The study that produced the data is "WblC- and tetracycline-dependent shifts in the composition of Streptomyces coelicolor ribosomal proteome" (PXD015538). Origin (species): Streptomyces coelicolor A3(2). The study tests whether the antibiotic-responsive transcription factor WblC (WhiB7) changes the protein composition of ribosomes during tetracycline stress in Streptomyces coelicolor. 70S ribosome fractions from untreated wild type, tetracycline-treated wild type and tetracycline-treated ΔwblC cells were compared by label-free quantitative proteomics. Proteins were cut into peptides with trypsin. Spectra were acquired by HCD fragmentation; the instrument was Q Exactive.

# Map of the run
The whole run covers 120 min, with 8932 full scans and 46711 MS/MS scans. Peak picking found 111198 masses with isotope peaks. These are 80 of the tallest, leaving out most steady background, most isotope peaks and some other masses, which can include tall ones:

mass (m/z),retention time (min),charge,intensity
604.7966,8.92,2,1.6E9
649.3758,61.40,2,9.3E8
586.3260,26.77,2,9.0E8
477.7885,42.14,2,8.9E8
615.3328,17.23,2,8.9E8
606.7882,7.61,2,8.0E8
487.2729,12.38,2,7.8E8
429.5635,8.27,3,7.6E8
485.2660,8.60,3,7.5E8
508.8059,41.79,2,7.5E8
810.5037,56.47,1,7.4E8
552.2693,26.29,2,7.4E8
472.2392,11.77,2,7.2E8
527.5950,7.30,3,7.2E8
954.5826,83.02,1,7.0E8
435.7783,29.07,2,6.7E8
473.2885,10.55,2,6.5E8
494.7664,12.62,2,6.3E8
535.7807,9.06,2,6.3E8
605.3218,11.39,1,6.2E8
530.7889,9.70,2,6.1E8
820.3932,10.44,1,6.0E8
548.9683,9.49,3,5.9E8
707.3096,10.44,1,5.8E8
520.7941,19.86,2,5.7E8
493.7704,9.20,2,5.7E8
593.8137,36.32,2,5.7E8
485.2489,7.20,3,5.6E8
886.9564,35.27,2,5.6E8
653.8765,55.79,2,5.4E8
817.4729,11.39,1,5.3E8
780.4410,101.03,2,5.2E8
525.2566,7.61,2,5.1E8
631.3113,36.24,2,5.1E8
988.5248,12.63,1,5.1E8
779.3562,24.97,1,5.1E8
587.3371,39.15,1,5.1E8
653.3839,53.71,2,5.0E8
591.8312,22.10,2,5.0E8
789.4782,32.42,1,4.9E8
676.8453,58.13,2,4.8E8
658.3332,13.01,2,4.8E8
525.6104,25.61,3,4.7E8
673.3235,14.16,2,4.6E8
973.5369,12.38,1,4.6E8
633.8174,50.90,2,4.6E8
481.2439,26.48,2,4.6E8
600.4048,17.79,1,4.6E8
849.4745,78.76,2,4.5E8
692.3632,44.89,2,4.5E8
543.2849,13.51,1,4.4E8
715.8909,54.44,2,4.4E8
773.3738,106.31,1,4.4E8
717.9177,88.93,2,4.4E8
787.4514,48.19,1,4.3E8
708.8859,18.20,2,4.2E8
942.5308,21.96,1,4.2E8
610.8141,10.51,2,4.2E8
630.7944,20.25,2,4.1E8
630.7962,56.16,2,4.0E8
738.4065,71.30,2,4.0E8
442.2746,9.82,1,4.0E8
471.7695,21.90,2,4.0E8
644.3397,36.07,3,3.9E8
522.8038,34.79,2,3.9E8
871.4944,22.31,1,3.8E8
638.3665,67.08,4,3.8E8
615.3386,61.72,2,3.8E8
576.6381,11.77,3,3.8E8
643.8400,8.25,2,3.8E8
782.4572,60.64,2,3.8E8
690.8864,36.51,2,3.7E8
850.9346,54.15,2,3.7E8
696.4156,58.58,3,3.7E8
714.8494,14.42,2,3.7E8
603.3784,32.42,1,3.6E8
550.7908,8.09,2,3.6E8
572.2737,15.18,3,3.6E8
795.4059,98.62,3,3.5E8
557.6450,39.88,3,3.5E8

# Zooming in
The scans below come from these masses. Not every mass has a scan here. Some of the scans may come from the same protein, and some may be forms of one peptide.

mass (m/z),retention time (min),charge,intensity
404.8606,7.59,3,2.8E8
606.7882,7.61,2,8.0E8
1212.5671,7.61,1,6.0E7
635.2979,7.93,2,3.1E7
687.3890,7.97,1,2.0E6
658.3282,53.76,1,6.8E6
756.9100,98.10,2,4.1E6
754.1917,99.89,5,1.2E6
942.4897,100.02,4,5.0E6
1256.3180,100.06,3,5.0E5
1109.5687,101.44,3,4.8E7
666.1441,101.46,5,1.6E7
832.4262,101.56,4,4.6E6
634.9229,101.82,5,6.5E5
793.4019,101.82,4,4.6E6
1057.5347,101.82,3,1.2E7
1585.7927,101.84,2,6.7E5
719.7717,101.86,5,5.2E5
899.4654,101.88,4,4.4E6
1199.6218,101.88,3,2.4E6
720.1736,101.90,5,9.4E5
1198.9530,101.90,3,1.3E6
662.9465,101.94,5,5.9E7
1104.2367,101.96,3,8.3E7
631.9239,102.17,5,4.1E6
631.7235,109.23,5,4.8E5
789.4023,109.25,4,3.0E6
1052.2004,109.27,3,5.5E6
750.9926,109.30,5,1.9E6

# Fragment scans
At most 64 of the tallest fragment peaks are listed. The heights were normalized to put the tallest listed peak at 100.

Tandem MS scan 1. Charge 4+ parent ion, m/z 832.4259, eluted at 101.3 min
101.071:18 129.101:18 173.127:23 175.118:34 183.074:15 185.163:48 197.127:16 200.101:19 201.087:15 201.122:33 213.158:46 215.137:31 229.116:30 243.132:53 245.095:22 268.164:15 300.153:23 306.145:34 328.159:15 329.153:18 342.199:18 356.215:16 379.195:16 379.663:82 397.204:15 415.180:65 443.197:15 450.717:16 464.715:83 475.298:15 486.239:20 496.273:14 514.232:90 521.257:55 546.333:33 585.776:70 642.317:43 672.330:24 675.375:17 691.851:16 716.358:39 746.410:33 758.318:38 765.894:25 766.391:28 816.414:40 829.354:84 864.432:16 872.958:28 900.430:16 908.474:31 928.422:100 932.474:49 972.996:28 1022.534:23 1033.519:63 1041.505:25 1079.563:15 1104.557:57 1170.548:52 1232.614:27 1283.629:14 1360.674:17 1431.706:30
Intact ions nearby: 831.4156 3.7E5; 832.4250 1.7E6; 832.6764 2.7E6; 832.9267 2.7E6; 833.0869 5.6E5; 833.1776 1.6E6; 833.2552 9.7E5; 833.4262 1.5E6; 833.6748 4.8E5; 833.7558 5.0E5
Annotation: 175.118 (y1 +R), 475.298 (y4 +ATK), 546.333 (y5 +A), 675.375 (y6 +E), 746.410 (y7 +A), 932.474 (y9 +GE), 1033.519 (y10 +T), 1104.557 (y11 +A), 1232.614 (y12 +Q), 1360.674 (y13 +Q), 1431.706 (y14 +A), 716.358 (y14^2), 765.894 (y15^2 +V), 816.414 (y16^2 +T), 872.958 (y17^2 +L), 908.474 (y18^2 +A), 972.996 (y19^2 +E), 1022.534 (y20^2 +V), 329.153 (b3 +RGD), 443.197 (b4 +N), 514.232 (b5 +A), 306.145 (b6^2 +P), 758.318 (b7 +M(ox)), 379.663 (b7^2), 829.354 (b8 +A), 415.180 (b8^2), 928.422 (b9 +V), 464.715 (b9^2), 1041.505 (b10 +I), 521.257 (b10^2), 1170.548 (b11 +E), 585.776 (b11^2), 1283.629 (b12 +L), 642.317 (b12^2), 691.851 (b13^2 +V), 672.330 (y13-17^2), 486.239 (a5), 900.430 (a9), 173.127 (int. TV-28), 183.074 (int. EA-18), 185.163 (int. VI-28), 197.127 (int. LT-18), 200.101 (int. AQ), 201.087 (int. EA), 201.122 (int. TV), 213.158 (int. VI), 215.137 (int. LT), 229.116 (int. VE), 243.132 (int. IE), 245.095 (int. PM(ox)), 300.153 (int. VEA), 328.159 (int. AQQ), 342.199 (int. VIE), 356.215 (int. IEL), 101.071 (imm Q), 766.391 (y15^2 iso1)
Candidate: RGDNAPM(ox)AVIELVEALTVAQQATGEAEAATKR
Confidence: 99%
Protein: Large ribosomal subunit protein bL17 (rplQ, O86775)

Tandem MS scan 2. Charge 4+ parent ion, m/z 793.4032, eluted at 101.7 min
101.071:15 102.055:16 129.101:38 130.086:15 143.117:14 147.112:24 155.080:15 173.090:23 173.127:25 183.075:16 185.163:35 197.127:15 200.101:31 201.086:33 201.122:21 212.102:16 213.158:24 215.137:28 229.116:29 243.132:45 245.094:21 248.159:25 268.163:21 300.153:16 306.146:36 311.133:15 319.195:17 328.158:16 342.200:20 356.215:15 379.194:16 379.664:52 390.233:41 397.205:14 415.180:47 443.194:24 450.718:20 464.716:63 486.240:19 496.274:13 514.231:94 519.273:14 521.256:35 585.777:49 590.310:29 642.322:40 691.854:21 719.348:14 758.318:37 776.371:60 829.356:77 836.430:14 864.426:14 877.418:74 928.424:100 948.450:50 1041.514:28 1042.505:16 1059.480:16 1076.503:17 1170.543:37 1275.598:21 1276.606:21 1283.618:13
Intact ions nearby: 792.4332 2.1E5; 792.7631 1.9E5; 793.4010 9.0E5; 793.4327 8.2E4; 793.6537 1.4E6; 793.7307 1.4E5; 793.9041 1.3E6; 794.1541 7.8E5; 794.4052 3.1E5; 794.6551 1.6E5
Relative to scan 1, the neutral mass is about 156.09 Da lighter. Recurring here: that scan's b9^2, b10, b10^2, b11, b11^2, b12, b12^2 and b13^2. Shifted by that mass: scan 1's y5 to 390.233 (y4 here), y6 to 519.273 (y5 here), y7 to 590.310 (y6 here), y9 to 776.371 (y8 here), y10 to 877.418 (y9 here).
Annotation: 147.112 (y1 +K), 248.159 (y2 +T), 319.195 (y3 +A), 390.233 (y4 +A), 519.273 (y5 +E), 590.310 (y6 +A), 719.348 (y7 +E), 776.371 (y8 +G), 877.418 (y9 +T), 948.450 (y10 +A), 1076.503 (y11 +Q), 1275.598 (y13 +AQ), 443.194 (b4), 514.231 (b5 +A), 306.146 (b6^2 +P), 758.318 (b7 +M(ox)), 379.664 (b7^2), 829.356 (b8 +A), 415.180 (b8^2), 928.424 (b9 +V), 464.716 (b9^2), 1041.514 (b10 +I), 521.256 (b10^2), 1170.543 (b11 +E), 585.777 (b11^2), 1283.618 (b12 +L), 642.322 (b12^2), 691.854 (b13^2 +V), 129.101 (y1-18), 130.086 (y1-17), 1059.480 (y11-17), 864.426 (b9-64), 486.240 (a5), 155.080 (int. AT-18), 173.090 (int. AT), 173.127 (int. TV-28), 183.075 (int. EA-18), 185.163 (int. VI-28), 197.127 (int. LT-18), 200.101 (int. AQ), 201.086 (int. EA), 201.122 (int. TV), 213.158 (int. VI), 215.137 (int. LT), 229.116 (int. VE), 243.132 (int. IE), 245.094 (int. PM(ox)), 300.153 (int. VEA), 328.158 (int. AQQ), 342.200 (int. VIE), 356.215 (int. IEL), 101.071 (imm Q), 102.055 (imm E), 1276.606 (y13 iso1)
Candidate: RGDNAPM(ox)AVIELVEALTVAQQATGEAEAATK
Confidence: 99%
Protein: Large ribosomal subunit protein bL17 (rplQ, O86775)

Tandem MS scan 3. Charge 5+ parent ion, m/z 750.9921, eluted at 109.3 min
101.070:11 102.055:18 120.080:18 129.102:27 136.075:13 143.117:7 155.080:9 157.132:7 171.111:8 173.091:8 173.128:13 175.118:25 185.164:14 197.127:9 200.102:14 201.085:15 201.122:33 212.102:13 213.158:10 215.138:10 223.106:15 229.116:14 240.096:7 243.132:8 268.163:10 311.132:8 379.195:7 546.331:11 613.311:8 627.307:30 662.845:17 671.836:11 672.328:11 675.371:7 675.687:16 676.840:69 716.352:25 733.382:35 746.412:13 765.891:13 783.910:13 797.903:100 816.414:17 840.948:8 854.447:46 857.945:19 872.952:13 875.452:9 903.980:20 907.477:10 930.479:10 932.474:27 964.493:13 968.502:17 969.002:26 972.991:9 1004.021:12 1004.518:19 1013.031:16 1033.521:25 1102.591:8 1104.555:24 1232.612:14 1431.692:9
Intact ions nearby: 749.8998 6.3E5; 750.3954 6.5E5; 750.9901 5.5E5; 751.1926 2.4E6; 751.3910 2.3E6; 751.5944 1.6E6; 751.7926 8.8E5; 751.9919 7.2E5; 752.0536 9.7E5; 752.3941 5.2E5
Compared with scan 1, the neutral mass is about 424.25 Da heavier. Shared peaks include that scan's y10, y11, y12, y14^2, y15^2, y16^2, y17^2 and y19^2. Shifted by that mass, divided by the ion's charge: scan 1's b8^2 to 627.307 (b12^2 here), b9^2 to 676.840 (b13^2 here), b10^2 to 733.382 (b14^2 here), b11^2 to 797.903 (b15^2 here), b12^2 to 854.447 (b16^2 here).
Annotation: 175.118 (y1 +R), 546.331 (y5), 675.371 (y6 +E), 746.412 (y7 +A), 875.452 (y8 +E), 932.474 (y9 +G), 1033.521 (y10 +T), 1104.555 (y11 +A), 1232.612 (y12 +Q), 716.352 (y14^2 +AQ), 765.891 (y15^2 +V), 816.414 (y16^2 +T), 872.952 (y17^2 +L), 972.991 (y19^2 +EA), 171.111 (b2 +IG), 627.307 (b12^2), 676.840 (b13^2 +V), 733.382 (b14^2 +I), 797.903 (b15^2 +E), 854.447 (b16^2 +L), 903.980 (b17^2 +V), 968.502 (b18^2 +E), 1004.021 (b19^2 +A), 671.836 (y13-18^2), 672.328 (y13-17^2), 143.117 (a2), 155.080 (int. AT-18), 173.091 (int. AT), 173.128 (int. TV-28), 185.164 (int. VI-28), 197.127 (int. LT-18), 200.102 (int. AQ), 201.085 (int. EA), 201.122 (int. TV), 213.158 (int. VI), 215.138 (int. LT), 229.116 (int. VE), 243.132 (int. IE), 101.070 (imm Q), 102.055 (imm E), 969.002 (b18^2 iso1), 1004.518 (b19^2 iso1)
Candidate: IGNRRGDNAPMAVIELVEALTVAQQATGEAEAATKR
Confidence: 99%
Protein: Large ribosomal subunit protein bL17 (rplQ, O86775)

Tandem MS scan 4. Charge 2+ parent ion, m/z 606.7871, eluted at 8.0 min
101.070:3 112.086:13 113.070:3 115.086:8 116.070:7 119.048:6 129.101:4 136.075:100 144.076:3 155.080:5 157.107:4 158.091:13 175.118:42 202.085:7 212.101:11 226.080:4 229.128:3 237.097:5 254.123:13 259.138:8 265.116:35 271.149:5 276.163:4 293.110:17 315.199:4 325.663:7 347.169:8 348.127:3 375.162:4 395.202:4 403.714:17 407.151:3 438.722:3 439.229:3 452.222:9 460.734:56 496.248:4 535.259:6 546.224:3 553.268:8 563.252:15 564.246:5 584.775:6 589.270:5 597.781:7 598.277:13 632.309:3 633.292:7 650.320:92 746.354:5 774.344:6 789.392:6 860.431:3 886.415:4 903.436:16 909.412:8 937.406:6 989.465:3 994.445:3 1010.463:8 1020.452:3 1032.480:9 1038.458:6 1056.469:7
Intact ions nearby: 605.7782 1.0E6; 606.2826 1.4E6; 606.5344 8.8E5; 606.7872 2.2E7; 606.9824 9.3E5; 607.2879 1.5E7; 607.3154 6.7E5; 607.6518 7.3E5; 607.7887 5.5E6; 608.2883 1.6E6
Annotation: 175.118 (y1 +R), 276.163 (y2 +T), 439.229 (y3 +Y), 496.248 (y4 +G), 553.268 (y5 +G), 650.320 (y6 +P), 325.663 (y6^2), 403.714 (y7^2 +R), 460.734 (y8^2 +N), 293.110 (b2 +YE), 407.151 (b3 +N), 563.252 (b4 +R), 774.344 (b7 +PGG), 937.406 (b8 +Y), 1038.458 (b9 +T), 157.107 (y1-18), 158.091 (y1-17), 259.138 (y2-17), 535.259 (y5-18), 632.309 (y6-18), 633.292 (y6-17), 789.392 (y7-17), 395.202 (y7-17^2), 903.436 (y8-17), 452.222 (y8-17^2), 1032.480 (y9-17), 546.224 (b4-17), 1020.452 (b9-18), 265.116 (a2), 746.354 (a7), 909.412 (a8), 1010.463 (a9), 597.781 (precursor-18^2), 598.277 (precursor-17^2), 155.080 (int. PG), 212.101 (int. PGG), 271.149 (int. NR), 375.162 (int. PGGY), 112.086 (imm R-17), 136.075 (imm Y)
Candidate: YENRPGGYTR
Confidence: 99%
Protein: Large ribosomal subunit protein bL17 (rplQ, O86775)

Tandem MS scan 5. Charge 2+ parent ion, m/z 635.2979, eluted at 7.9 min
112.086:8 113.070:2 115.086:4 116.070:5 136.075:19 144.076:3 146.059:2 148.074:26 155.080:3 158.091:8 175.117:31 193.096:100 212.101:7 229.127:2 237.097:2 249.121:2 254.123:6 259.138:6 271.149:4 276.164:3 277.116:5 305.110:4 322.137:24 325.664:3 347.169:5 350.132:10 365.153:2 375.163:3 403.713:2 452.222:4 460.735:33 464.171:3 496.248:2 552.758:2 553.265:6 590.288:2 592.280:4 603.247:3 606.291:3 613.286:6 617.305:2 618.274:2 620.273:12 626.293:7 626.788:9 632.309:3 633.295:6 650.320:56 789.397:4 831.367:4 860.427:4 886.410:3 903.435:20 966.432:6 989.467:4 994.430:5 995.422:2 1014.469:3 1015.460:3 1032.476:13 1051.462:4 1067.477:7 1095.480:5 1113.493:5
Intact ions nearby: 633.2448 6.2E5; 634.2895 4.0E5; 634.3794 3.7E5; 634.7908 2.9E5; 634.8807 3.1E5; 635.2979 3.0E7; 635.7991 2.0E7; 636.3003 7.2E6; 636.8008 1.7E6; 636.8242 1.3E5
Against scan 4, the neutral mass is about 57.02 Da heavier. Recurring here: that scan's y1, y2, y4, y5, y6, y6^2, y7^2 and y8^2. Moved by the same mass: that scan's b2 to 350.132, b3 to 464.171, b4 to 620.273, b7 to 831.367, b8 to 994.430.
Annotation: 175.117 (y1 +R), 276.164 (y2 +T), 496.248 (y4 +GY), 553.265 (y5 +G), 650.320 (y6 +P), 325.664 (y6^2), 403.713 (y7^2 +R), 460.735 (y8^2 +N), 350.132 (b2 +(cam)-YE), 464.171 (b3 +N), 620.273 (b4 +R), 831.367 (b7 +PGG), 994.430 (b8 +Y), 1095.480 (b9 +T), 158.091 (y1-17), 259.138 (y2-17), 632.309 (y6-18), 633.295 (y6-17), 789.397 (y7-17), 903.435 (y8-17), 452.222 (y8-17^2), 1032.476 (y9-17), 603.247 (b4-17), 193.096 (a1), 322.137 (a2), 592.280 (a4), 966.432 (a8), 1067.477 (a9), 626.293 (precursor-18^2), 626.788 (precursor-17^2), 155.080 (int. PG), 212.101 (int. PGG), 271.149 (int. NR), 375.163 (int. PGGY), 112.086 (imm R-17), 136.075 (imm Y)
Candidate: (cam)-YENRPGGYTR
Confidence: 75%
Protein: Large ribosomal subunit protein bL17 (rplQ, O86775), if the peptide is right

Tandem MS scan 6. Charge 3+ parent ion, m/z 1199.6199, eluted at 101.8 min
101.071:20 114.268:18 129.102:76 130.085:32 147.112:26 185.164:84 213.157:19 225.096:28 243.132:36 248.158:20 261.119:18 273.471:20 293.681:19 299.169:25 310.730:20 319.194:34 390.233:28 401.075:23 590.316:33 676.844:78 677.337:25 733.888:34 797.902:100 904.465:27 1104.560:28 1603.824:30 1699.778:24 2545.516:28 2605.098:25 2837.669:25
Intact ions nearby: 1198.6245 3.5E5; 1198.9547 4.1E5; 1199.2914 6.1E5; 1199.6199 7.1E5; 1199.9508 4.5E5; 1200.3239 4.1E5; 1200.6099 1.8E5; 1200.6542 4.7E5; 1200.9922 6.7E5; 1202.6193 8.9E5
Annotation: 147.112 (y1 +K), 248.158 (y2 +T), 319.194 (y3 +A), 390.233 (y4 +A), 590.316 (y6 +AE), 676.844 (b13^2), 797.902 (b15^2 +IE), 129.102 (y1-18), 130.085 (y1-17), 299.169 (int. VAQ), 101.071 (imm Q)
Candidate: IGNRRGDNAPMAVIELVEALTVAQQATGEAEAATK via the M+2 peak
Confidence: 55%
Protein: Large ribosomal subunit protein bL17 (rplQ, O86775), if the peptide is right

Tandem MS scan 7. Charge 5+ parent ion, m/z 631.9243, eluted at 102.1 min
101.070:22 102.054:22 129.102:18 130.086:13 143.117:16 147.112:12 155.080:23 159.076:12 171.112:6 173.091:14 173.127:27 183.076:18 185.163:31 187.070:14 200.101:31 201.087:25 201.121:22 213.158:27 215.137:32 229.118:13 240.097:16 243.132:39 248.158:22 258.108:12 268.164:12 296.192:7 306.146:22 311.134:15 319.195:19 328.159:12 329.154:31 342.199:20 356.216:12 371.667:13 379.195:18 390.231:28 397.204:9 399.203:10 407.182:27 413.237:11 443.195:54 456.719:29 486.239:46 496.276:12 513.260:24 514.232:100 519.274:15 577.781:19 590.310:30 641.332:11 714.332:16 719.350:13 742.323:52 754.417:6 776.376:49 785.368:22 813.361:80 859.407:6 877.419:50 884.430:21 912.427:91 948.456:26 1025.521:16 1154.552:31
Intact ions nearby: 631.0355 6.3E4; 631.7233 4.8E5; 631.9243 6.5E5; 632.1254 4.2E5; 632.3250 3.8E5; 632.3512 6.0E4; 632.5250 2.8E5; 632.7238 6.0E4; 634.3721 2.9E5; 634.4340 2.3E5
Annotation: 147.112 (y1 +K), 248.158 (y2 +T), 319.195 (y3 +A), 390.231 (y4 +A), 519.274 (y5 +E), 590.310 (y6 +A), 719.350 (y7 +E), 776.376 (y8 +G), 877.419 (y9 +T), 948.456 (y10 +A), 329.154 (b3 +RGD), 443.195 (b4 +N), 514.232 (b5 +A), 306.146 (b6^2 +P), 742.323 (b7 +M), 371.667 (b7^2), 813.361 (b8 +A), 407.182 (b8^2), 912.427 (b9 +V), 456.719 (b9^2), 1025.521 (b10 +I), 513.260 (b10^2), 1154.552 (b11 +E), 577.781 (b11^2), 129.102 (y1-18), 130.086 (y1-17), 859.407 (y9-18), 486.239 (a5), 714.332 (a7), 785.368 (a8), 884.430 (a9), 143.117 (int. AV-28), 155.080 (int. AT-18), 159.076 (int. TG), 171.112 (int. AV), 173.091 (int. AT), 173.127 (int. TV-28), 183.076 (int. EA-18), 185.163 (int. VI-28), 187.070 (int. GE), 200.101 (int. AQ), 201.087 (int. EA), 201.121 (int. TV), 213.158 (int. VI), 215.137 (int. LT), 229.118 (int. VE), 240.097 (int. GEA-18), 243.132 (int. IE), 258.108 (int. GEA), 328.159 (int. AQQ), 342.199 (int. VIE), 356.216 (int. IEL), 399.203 (int. PMAV), 413.237 (int. AVIE), 101.070 (imm Q), 102.054 (imm E)
Candidate: RGDNAPMAVIELVEALTVAQQATGEAEAATK via the M+1 peak
Confidence: 98%
Protein: Large ribosomal subunit protein bL17 (rplQ, O86775)

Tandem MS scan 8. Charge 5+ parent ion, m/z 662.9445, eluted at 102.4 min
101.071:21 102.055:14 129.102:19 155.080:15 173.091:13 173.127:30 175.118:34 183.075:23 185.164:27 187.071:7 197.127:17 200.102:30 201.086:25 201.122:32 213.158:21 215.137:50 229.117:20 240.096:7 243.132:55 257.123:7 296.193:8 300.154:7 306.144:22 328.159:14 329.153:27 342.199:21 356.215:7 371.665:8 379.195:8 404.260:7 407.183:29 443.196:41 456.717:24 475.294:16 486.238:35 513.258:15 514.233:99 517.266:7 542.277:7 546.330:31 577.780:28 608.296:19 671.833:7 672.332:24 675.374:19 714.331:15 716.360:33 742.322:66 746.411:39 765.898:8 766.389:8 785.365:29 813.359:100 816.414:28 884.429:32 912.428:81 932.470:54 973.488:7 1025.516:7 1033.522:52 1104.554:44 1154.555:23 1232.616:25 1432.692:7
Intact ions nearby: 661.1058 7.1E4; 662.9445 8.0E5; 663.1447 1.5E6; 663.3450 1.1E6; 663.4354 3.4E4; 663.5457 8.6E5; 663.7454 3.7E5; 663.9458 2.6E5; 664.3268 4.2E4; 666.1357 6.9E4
Relative to scan 1, the neutral mass is about 15.99 Da lighter. Shared peaks include that scan's y7, y9, y10, y11, y12, y14^2, y15^2 and y16^2. Moved by the same mass, divided by the ion's charge: scan 1's b7 to 742.322, b7^2 to 371.665, b8 to 813.359, b8^2 to 407.183, b9 to 912.428.
Annotation: 175.118 (y1 +R), 404.260 (y3 +TK), 475.294 (y4 +A), 546.330 (y5 +A), 675.374 (y6 +E), 746.411 (y7 +A), 932.470 (y9 +GE), 1033.522 (y10 +T), 517.266 (y10^2), 1104.554 (y11 +A), 1232.616 (y12 +Q), 716.360 (y14^2 +AQ), 765.898 (y15^2 +V), 816.414 (y16^2 +T), 329.153 (b3 +RGD), 443.196 (b4 +N), 514.233 (b5 +A), 306.144 (b6^2 +P), 742.322 (b7 +M), 371.665 (b7^2), 813.359 (b8 +A), 407.183 (b8^2), 912.428 (b9 +V), 456.717 (b9^2), 1025.516 (b10 +I), 513.258 (b10^2), 1154.555 (b11 +E), 577.780 (b11^2), 608.296 (y12-17^2), 671.833 (y13-18^2), 672.332 (y13-17^2), 486.238 (a5), 714.331 (a7), 785.365 (a8), 884.429 (a9), 155.080 (int. AT-18), 173.091 (int. AT), 173.127 (int. TV-28), 183.075 (int. EA-18), 185.164 (int. VI-28), 187.071 (int. GE), 197.127 (int. LT-18), 200.102 (int. AQ), 201.086 (int. EA), 201.122 (int. TV), 213.158 (int. VI), 215.137 (int. LT), 229.117 (int. VE), 243.132 (int. IE), 257.123 (int. QQ), 300.154 (int. VEA), 328.159 (int. AQQ), 342.199 (int. VIE), 356.215 (int. IEL), 101.071 (imm Q), 102.055 (imm E)
Candidate: RGDNAPMAVIELVEALTVAQQATGEAEAATKR
Confidence: 99%
Protein: Large ribosomal subunit protein bL17 (rplQ, O86775)

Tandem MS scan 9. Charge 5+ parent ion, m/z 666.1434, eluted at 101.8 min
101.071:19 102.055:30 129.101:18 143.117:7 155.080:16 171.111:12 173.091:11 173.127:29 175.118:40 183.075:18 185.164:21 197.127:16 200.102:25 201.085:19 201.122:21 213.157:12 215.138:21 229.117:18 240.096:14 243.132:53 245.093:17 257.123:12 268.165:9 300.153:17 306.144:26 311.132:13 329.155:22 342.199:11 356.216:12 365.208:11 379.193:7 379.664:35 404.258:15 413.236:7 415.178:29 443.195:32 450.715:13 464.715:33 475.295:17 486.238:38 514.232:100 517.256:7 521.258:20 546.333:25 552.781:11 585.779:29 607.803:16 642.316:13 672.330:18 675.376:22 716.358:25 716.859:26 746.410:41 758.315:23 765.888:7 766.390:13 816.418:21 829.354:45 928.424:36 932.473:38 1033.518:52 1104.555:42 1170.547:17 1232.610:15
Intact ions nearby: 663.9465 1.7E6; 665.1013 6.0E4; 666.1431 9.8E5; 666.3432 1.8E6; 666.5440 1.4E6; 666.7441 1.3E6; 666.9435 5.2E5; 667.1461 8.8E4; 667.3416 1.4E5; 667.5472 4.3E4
The same neutral mass as scan 1, in a different charge state. Shared peaks include that scan's y7, y9, y10, y11, y12, y14^2, y15^2 and y16^2.
Annotation: 175.118 (y1 +R), 404.258 (y3 +TK), 475.295 (y4 +A), 546.333 (y5 +A), 675.376 (y6 +E), 746.410 (y7 +A), 932.473 (y9 +GE), 1033.518 (y10 +T), 1104.555 (y11 +A), 552.781 (y11^2), 1232.610 (y12 +Q), 716.358 (y14^2 +AQ), 765.888 (y15^2 +V), 816.418 (y16^2 +T), 329.155 (b3 +RGD), 443.195 (b4 +N), 514.232 (b5 +A), 306.144 (b6^2 +P), 758.315 (b7 +M(ox)), 379.664 (b7^2), 829.354 (b8 +A), 415.178 (b8^2), 928.424 (b9 +V), 464.715 (b9^2), 521.258 (b10^2 +I), 1170.547 (b11 +E), 585.779 (b11^2), 642.316 (b12^2 +L), 607.803 (y12-18^2), 672.330 (y13-17^2), 486.238 (a5), 143.117 (int. AV-28), 155.080 (int. AT-18), 171.111 (int. AV), 173.091 (int. AT), 173.127 (int. TV-28), 183.075 (int. EA-18), 185.164 (int. VI-28), 197.127 (int. LT-18), 200.102 (int. AQ), 201.085 (int. EA), 201.122 (int. TV), 213.157 (int. VI), 215.138 (int. LT), 229.117 (int. VE), 243.132 (int. IE), 245.093 (int. PM(ox)), 257.123 (int. QQ), 300.153 (int. VEA), 342.199 (int. VIE), 356.216 (int. IEL), 413.236 (int. AVIE), 101.071 (imm Q), 102.055 (imm E), 716.859 (y14^2 iso1)
Candidate: RGDNAPM(ox)AVIELVEALTVAQQATGEAEAATKR
Confidence: 99%
Protein: Large ribosomal subunit protein bL17 (rplQ, O86775)

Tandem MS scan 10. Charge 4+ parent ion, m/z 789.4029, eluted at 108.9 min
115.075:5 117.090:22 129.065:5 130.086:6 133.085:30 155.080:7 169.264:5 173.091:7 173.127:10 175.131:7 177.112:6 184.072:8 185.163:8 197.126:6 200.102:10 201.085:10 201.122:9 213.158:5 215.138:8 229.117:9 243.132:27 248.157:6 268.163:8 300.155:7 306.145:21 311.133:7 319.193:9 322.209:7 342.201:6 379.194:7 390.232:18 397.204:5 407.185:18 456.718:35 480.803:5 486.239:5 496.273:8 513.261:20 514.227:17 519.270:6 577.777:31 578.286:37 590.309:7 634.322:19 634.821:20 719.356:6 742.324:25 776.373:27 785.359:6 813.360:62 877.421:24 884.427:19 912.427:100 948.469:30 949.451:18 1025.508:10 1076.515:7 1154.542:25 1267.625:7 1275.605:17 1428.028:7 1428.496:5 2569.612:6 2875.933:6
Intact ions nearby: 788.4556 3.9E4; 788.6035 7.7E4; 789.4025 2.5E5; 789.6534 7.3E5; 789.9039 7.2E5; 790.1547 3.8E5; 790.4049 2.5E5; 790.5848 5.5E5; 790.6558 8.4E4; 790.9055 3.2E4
Relative to scan 2, this peptide measures about 16.00 Da lighter. The peaks in common include that scan's y5, y6, y7, y8, y9, y10, y11 and y13. Moved by the same mass, divided by the ion's charge: scan 2's b7 to 742.324, b8 to 813.360, b8^2 to 407.185, b9 to 912.427, b9^2 to 456.718.
Annotation: 248.157 (y2 +TK), 319.193 (y3 +A), 390.232 (y4 +A), 519.270 (y5 +E), 590.309 (y6 +A), 719.356 (y7 +E), 776.373 (y8 +G), 877.421 (y9 +T), 948.469 (y10 +A), 1076.515 (y11 +Q), 1275.605 (y13 +AQ), 514.227 (b5), 306.145 (b6^2 +P), 742.324 (b7 +M), 813.360 (b8 +A), 407.185 (b8^2), 912.427 (b9 +V), 456.718 (b9^2), 1025.508 (b10 +I), 513.261 (b10^2), 1154.542 (b11 +E), 577.777 (b11^2), 1267.625 (b12 +L), 634.322 (b12^2), 130.086 (y1-17), 486.239 (a5), 884.427 (a9), 155.080 (int. AT-18), 173.091 (int. AT), 173.127 (int. TV-28), 185.163 (int. VI-28), 197.126 (int. LT-18), 200.102 (int. AQ), 201.085 (int. EA), 201.122 (int. TV), 213.158 (int. VI), 215.138 (int. LT), 229.117 (int. VE), 243.132 (int. IE), 300.155 (int. VEA), 342.201 (int. VIE), 634.821 (b12^2 iso1)
Candidate: RGDNAPMAVIELVEALTVAQQATGEAEAATK
Confidence: 99%
Protein: Large ribosomal subunit protein bL17 (rplQ, O86775)

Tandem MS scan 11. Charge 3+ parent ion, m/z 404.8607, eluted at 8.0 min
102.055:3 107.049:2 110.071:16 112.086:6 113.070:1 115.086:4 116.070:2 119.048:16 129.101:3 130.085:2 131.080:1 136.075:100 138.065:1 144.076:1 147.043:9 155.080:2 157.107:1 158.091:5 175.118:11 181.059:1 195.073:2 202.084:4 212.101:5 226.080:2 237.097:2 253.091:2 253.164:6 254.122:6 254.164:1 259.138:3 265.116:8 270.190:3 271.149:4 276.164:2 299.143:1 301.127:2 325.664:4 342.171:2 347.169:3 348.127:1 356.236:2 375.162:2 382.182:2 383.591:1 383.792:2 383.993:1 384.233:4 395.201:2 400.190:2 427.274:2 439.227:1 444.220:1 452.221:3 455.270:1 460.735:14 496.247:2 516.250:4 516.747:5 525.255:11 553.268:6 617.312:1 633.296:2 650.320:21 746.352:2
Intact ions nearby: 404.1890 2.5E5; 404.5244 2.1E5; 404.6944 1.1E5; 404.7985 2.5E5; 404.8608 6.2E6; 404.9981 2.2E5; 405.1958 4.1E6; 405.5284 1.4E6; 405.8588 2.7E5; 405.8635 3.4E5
Same neutral mass as scan 4, at another charge and at about the same time. Shared peaks include that scan's y1, y2, y3, y4, y5, y6, y6^2 and y8^2.
Annotation: 175.118 (y1 +R), 276.164 (y2 +T), 439.227 (y3 +Y), 496.247 (y4 +G), 553.268 (y5 +G), 650.320 (y6 +P), 325.664 (y6^2), 460.735 (y8^2 +NR), 525.255 (y9^2 +E), 157.107 (y1-18), 158.091 (y1-17), 259.138 (y2-17), 633.296 (y6-17), 395.201 (y7-17^2), 452.221 (y8-17^2), 516.250 (y9-18^2), 516.747 (y9-17^2), 265.116 (a2), 155.080 (int. PG), 212.101 (int. PGG), 271.149 (int. NR), 375.162 (int. PGGY), 382.182 (int. ENR-18), 400.190 (int. ENR), 102.055 (imm E), 112.086 (imm R-17), 136.075 (imm Y)
Candidate: YENRPGGYTR
Confidence: 99%
Protein: Large ribosomal subunit protein bL17 (rplQ, O86775)

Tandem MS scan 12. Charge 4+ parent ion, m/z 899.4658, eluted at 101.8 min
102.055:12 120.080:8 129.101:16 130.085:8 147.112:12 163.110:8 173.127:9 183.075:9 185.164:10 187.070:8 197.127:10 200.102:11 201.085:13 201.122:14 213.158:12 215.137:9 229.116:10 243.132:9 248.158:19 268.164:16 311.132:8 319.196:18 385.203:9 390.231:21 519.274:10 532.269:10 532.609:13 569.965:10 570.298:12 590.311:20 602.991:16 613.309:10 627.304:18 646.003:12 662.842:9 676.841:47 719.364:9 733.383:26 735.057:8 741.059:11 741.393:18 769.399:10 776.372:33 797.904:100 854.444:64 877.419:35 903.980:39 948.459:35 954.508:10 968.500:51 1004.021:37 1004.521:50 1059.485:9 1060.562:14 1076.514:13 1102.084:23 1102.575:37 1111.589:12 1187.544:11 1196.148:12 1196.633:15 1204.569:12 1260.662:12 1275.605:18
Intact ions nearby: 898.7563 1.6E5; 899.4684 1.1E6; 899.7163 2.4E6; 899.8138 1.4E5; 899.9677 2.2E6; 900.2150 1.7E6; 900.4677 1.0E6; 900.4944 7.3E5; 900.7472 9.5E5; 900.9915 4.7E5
Compared with scan 3, the neutral mass is about 156.09 Da lighter. Recurring here: scan 3's b12^2, b13^2, b14^2, b15^2, b16^2, b17^2, b18^2 and b19^2. Shifted by that mass: that scan's y5 to 390.231 (y4 here), y6 to 519.274 (y5 here), y7 to 590.311 (y6 here), y9 to 776.372 (y8 here), y10 to 877.419 (y9 here).
Annotation: 147.112 (y1 +K), 248.158 (y2 +T), 319.196 (y3 +A), 390.231 (y4 +A), 519.274 (y5 +E), 590.311 (y6 +A), 776.372 (y8 +GE), 877.419 (y9 +T), 948.459 (y10 +A), 1076.514 (y11 +Q), 1204.569 (y12 +Q), 1275.605 (y13 +A), 769.399 (b7), 385.203 (b7^2), 627.304 (b12^2), 676.841 (b13^2 +V), 733.383 (b14^2 +I), 797.904 (b15^2 +E), 532.269 (b15^3), 854.444 (b16^2 +L), 569.965 (b16^3), 903.980 (b17^2 +V), 602.991 (b17^3), 968.500 (b18^2 +E), 646.003 (b18^3), 1004.021 (b19^2 +A), 1060.562 (b20^2 +L), 741.059 (b21^3 +T), 129.101 (y1-18), 130.085 (y1-17), 1059.485 (y11-17), 1187.544 (y12-17), 1102.084 (b21-18^2), 1102.575 (b21-17^2), 173.127 (int. TV-28), 183.075 (int. EA-18), 185.164 (int. VI-28), 187.070 (int. GE), 197.127 (int. LT-18), 200.102 (int. AQ), 201.085 (int. EA), 201.122 (int. TV), 213.158 (int. VI), 215.137 (int. LT), 229.116 (int. VE), 243.132 (int. IE), 102.055 (imm E), 570.298 (b16^3 iso1), 741.393 (b21^3 iso1), 1004.521 (b19^2 iso1)
Candidate: IGNRRGDNAPMAVIELVEALTVAQQATGEAEAATK
Confidence: 99%
Protein: Large ribosomal subunit protein bL17 (rplQ, O86775)

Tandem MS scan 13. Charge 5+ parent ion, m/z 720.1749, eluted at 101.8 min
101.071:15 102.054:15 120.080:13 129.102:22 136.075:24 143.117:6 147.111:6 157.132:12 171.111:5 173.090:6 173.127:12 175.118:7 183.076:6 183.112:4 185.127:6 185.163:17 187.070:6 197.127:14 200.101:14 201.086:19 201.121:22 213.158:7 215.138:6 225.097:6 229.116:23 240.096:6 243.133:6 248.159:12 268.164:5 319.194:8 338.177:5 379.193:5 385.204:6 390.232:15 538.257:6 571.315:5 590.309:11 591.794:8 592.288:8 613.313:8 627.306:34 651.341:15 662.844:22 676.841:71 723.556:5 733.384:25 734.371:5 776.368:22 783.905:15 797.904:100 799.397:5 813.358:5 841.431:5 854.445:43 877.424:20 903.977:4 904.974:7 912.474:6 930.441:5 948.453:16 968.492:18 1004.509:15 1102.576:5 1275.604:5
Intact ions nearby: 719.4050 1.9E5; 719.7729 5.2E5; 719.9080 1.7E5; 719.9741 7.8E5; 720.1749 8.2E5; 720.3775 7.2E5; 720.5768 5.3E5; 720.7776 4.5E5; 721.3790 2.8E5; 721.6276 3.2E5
Annotation: 147.111 (y1 +K), 248.159 (y2 +T), 319.194 (y3 +A), 390.232 (y4 +A), 590.309 (y6 +AE), 776.368 (y8 +GE), 877.424 (y9 +T), 948.453 (y10 +A), 1275.604 (y13 +AQQ), 171.111 (b2 +IG), 385.204 (b7^2), 591.794 (b11^2), 627.306 (b12^2 +A), 676.841 (b13^2 +V), 733.384 (b14^2 +I), 797.904 (b15^2 +E), 854.445 (b16^2 +L), 903.977 (b17^2 +V), 968.492 (b18^2 +E), 129.102 (y1-18), 930.441 (y10-18), 1102.576 (b21-17^2), 143.117 (a2), 157.132 (int. AL-28), 173.090 (int. AT), 173.127 (int. TV-28), 183.076 (int. EA-18), 183.112 (int. TV-18), 185.127 (int. AL), 185.163 (int. VI-28), 187.070 (int. GE), 197.127 (int. LT-18), 200.101 (int. AQ), 201.086 (int. EA), 201.121 (int. TV), 213.158 (int. VI), 215.138 (int. LT), 229.116 (int. VE), 243.133 (int. IE), 101.071 (imm Q), 102.054 (imm E)
Candidate: IGNRRGDNAPMAVIELVEALTVAQQATGEAEAATK via the M+2 peak
Confidence: 99%
Protein: Large ribosomal subunit protein bL17 (rplQ, O86775)

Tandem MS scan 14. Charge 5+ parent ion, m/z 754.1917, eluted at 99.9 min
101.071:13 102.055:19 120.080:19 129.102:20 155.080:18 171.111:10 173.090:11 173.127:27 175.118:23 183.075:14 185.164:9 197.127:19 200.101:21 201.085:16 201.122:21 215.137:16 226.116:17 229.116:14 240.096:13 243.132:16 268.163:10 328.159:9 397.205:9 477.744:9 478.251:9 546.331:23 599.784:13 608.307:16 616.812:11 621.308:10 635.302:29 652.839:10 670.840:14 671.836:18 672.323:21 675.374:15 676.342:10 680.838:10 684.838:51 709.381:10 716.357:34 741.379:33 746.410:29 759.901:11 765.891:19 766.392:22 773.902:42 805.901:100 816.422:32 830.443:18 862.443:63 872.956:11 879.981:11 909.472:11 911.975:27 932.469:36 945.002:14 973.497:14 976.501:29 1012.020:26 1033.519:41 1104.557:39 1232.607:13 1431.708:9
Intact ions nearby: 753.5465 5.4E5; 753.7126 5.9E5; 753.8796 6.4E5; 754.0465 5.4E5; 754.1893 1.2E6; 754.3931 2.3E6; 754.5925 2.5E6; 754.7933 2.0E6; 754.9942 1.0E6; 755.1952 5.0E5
Relative to scan 3, the neutral mass is about 16.00 Da heavier. Shared peaks include that scan's y9, y10, y11, y12, y14^2, y15^2, y16^2 and y17^2. Shifted by that mass, divided by the ion's charge: that scan's b12^2 to 635.302, b13^2 to 684.838, b14^2 to 741.379, b15^2 to 805.901, b16^2 to 862.443.
Annotation: 175.118 (y1 +R), 546.331 (y5), 675.374 (y6 +E), 746.410 (y7 +A), 932.469 (y9 +GE), 1033.519 (y10 +T), 1104.557 (y11 +A), 1232.607 (y12 +Q), 616.812 (y12^2), 680.838 (y13^2 +Q), 1431.708 (y14 +A), 716.357 (y14^2), 765.891 (y15^2 +V), 816.422 (y16^2 +T), 872.956 (y17^2 +L), 171.111 (b2 +IG), 477.744 (b9^2), 599.784 (b11^2 +PM(ox)), 635.302 (b12^2 +A), 684.838 (b13^2 +V), 741.379 (b14^2 +I), 805.901 (b15^2 +E), 862.443 (b16^2 +L), 911.975 (b17^2 +V), 976.501 (b18^2 +E), 1012.020 (b19^2 +A), 671.836 (y13-18^2), 672.323 (y13-17^2), 155.080 (int. AT-18), 173.090 (int. AT), 173.127 (int. TV-28), 183.075 (int. EA-18), 197.127 (int. LT-18), 200.101 (int. AQ), 201.085 (int. EA), 201.122 (int. TV), 215.137 (int. LT), 229.116 (int. VE), 243.132 (int. IE), 328.159 (int. AQQ), 101.071 (imm Q), 102.055 (imm E), 766.392 (y15^2 iso1)
Candidate: IGNRRGDNAPM(ox)AVIELVEALTVAQQATGEAEAATKR
Confidence: 99%
Protein: Large ribosomal subunit protein bL17 (rplQ, O86775)

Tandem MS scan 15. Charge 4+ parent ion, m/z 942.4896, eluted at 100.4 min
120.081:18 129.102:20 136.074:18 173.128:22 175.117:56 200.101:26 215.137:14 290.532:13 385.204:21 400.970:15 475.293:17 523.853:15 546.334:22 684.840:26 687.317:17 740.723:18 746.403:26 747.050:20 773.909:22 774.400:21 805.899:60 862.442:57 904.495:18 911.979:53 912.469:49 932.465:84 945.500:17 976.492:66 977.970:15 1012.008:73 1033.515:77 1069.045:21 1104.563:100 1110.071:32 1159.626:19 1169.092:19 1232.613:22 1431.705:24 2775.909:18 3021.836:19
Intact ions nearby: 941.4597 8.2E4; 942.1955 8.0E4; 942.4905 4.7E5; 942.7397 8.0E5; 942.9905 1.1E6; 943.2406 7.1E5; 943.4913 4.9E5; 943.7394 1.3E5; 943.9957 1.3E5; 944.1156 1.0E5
The same neutral mass as scan 14, at another charge and at about the same time. Recurring here: that scan's y1, y5, y7, y9, y10, y11, y12 and y14.
Annotation: 175.117 (y1 +R), 475.293 (y4 +ATK), 546.334 (y5 +A), 746.403 (y7 +AE), 932.465 (y9 +GE), 1033.515 (y10 +T), 1104.563 (y11 +A), 1232.613 (y12 +Q), 1431.705 (y14 +AQ), 385.204 (b7^2), 684.840 (b13^2), 805.899 (b15^2 +IE), 862.442 (b16^2 +L), 911.979 (b17^2 +V), 976.492 (b18^2 +E), 1012.008 (b19^2 +A), 1110.071 (b21-18^2), 1159.626 (b22-18^2), 200.101 (int. AQ), 215.137 (int. LT)
Candidate: IGNRRGDNAPM(ox)AVIELVEALTVAQQATGEAEAATKR
Confidence: 90%
Protein: Large ribosomal subunit protein bL17 (rplQ, O86775)

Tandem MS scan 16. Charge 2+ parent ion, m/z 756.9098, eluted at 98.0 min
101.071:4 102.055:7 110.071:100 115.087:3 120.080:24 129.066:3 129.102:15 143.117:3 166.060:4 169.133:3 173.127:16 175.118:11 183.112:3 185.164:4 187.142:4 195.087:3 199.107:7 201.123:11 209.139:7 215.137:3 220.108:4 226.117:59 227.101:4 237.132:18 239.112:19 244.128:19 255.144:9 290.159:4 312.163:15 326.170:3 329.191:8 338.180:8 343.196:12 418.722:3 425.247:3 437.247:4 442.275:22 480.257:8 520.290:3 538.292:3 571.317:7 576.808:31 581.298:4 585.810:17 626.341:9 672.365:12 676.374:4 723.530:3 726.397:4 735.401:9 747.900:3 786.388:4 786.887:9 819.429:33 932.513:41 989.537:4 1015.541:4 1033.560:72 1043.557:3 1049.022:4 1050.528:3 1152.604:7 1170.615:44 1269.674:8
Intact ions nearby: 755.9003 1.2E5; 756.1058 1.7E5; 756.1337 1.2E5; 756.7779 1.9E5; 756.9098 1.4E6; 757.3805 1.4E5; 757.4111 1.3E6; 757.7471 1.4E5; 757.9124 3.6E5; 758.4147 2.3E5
Annotation: 175.118 (y1 +R), 329.191 (y3 +GP), 442.275 (y4 +I), 571.317 (y5 +E), 672.365 (y6 +T), 819.429 (y7 +F), 932.513 (y8 +L), 1033.560 (y9 +T), 1170.615 (y10 +H), 585.810 (y10^2), 1269.674 (y11 +V), 244.128 (b2 +(carb)-SI), 343.196 (b3 +V), 480.257 (b4 +H), 581.298 (b5 +T), 255.144 (y2-17), 312.163 (y3-17), 425.247 (y4-17), 1015.541 (y9-18), 1152.604 (y10-18), 576.808 (y10-18^2), 626.341 (y11-18^2), 226.117 (b2-18), 676.374 (b6-18), 747.900 (precursor-18^2), 187.142 (int. TL-28), 209.139 (int. VH-28), 215.137 (int. TL), 237.132 (int. VH), 239.112 (int. HT), 338.180 (int. VHT), 102.055 (imm E), 110.071 (imm H), 120.080 (imm F)
Candidate: (carb)-SIVHTLFTEIGPR
Confidence: 85%
Protein: Large ribosomal subunit protein bL17 (rplQ, O86775)

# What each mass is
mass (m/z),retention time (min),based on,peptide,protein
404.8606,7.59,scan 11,YENRPGGYTR,rplQ
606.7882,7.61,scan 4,YENRPGGYTR,rplQ
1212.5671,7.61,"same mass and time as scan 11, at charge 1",YENRPGGYTR,rplQ
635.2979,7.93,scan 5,(cam)-YENRPGGYTR (uncertain),"rplQ, if the peptide is right"
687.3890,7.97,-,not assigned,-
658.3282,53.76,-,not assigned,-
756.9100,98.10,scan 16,(carb)-SIVHTLFTEIGPR,rplQ
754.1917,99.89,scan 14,IGNRRGDNAPM(ox)AVIELVEALTVAQQATGEAEAATKR,rplQ
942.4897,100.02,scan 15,IGNRRGDNAPM(ox)AVIELVEALTVAQQATGEAEAATKR,rplQ
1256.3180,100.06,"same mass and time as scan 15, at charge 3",IGNRRGDNAPM(ox)AVIELVEALTVAQQATGEAEAATKR,rplQ
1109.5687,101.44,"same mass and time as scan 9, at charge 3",RGDNAPM(ox)AVIELVEALTVAQQATGEAEAATKR,rplQ
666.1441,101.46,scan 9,RGDNAPM(ox)AVIELVEALTVAQQATGEAEAATKR,rplQ
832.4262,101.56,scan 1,RGDNAPM(ox)AVIELVEALTVAQQATGEAEAATKR,rplQ
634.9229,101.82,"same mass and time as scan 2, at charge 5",RGDNAPM(ox)AVIELVEALTVAQQATGEAEAATK,rplQ
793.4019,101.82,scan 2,RGDNAPM(ox)AVIELVEALTVAQQATGEAEAATK,rplQ
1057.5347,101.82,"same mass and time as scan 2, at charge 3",RGDNAPM(ox)AVIELVEALTVAQQATGEAEAATK,rplQ
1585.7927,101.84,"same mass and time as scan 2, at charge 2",RGDNAPM(ox)AVIELVEALTVAQQATGEAEAATK,rplQ
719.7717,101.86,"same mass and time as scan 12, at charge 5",IGNRRGDNAPMAVIELVEALTVAQQATGEAEAATK,rplQ
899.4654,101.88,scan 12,IGNRRGDNAPMAVIELVEALTVAQQATGEAEAATK,rplQ
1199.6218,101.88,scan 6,IGNRRGDNAPMAVIELVEALTVAQQATGEAEAATK via the M+2 peak (uncertain),"rplQ, if the peptide is right"
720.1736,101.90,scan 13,IGNRRGDNAPMAVIELVEALTVAQQATGEAEAATK via the M+2 peak,rplQ
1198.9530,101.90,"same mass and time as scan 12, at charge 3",IGNRRGDNAPMAVIELVEALTVAQQATGEAEAATK,rplQ
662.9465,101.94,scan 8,RGDNAPMAVIELVEALTVAQQATGEAEAATKR,rplQ
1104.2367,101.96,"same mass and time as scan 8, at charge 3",RGDNAPMAVIELVEALTVAQQATGEAEAATKR,rplQ
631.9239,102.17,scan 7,RGDNAPMAVIELVEALTVAQQATGEAEAATK via the M+1 peak,rplQ
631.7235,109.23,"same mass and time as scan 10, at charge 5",RGDNAPMAVIELVEALTVAQQATGEAEAATK,rplQ
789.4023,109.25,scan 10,RGDNAPMAVIELVEALTVAQQATGEAEAATK,rplQ
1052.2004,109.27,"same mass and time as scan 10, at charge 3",RGDNAPMAVIELVEALTVAQQATGEAEAATK,rplQ
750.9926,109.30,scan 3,IGNRRGDNAPMAVIELVEALTVAQQATGEAEAATKR,rplQ

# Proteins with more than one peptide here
- Scans 1, 2, 3, 4, 7, 8, 9, 10, 11, 12, 13, 14, 15 and 16: 6 peptides of Large ribosomal subunit protein bL17 (rplQ, O86775). These scans cover residues 74-96 and 100-135 of its 168 residues. Scans 5 and 6 may belong here too.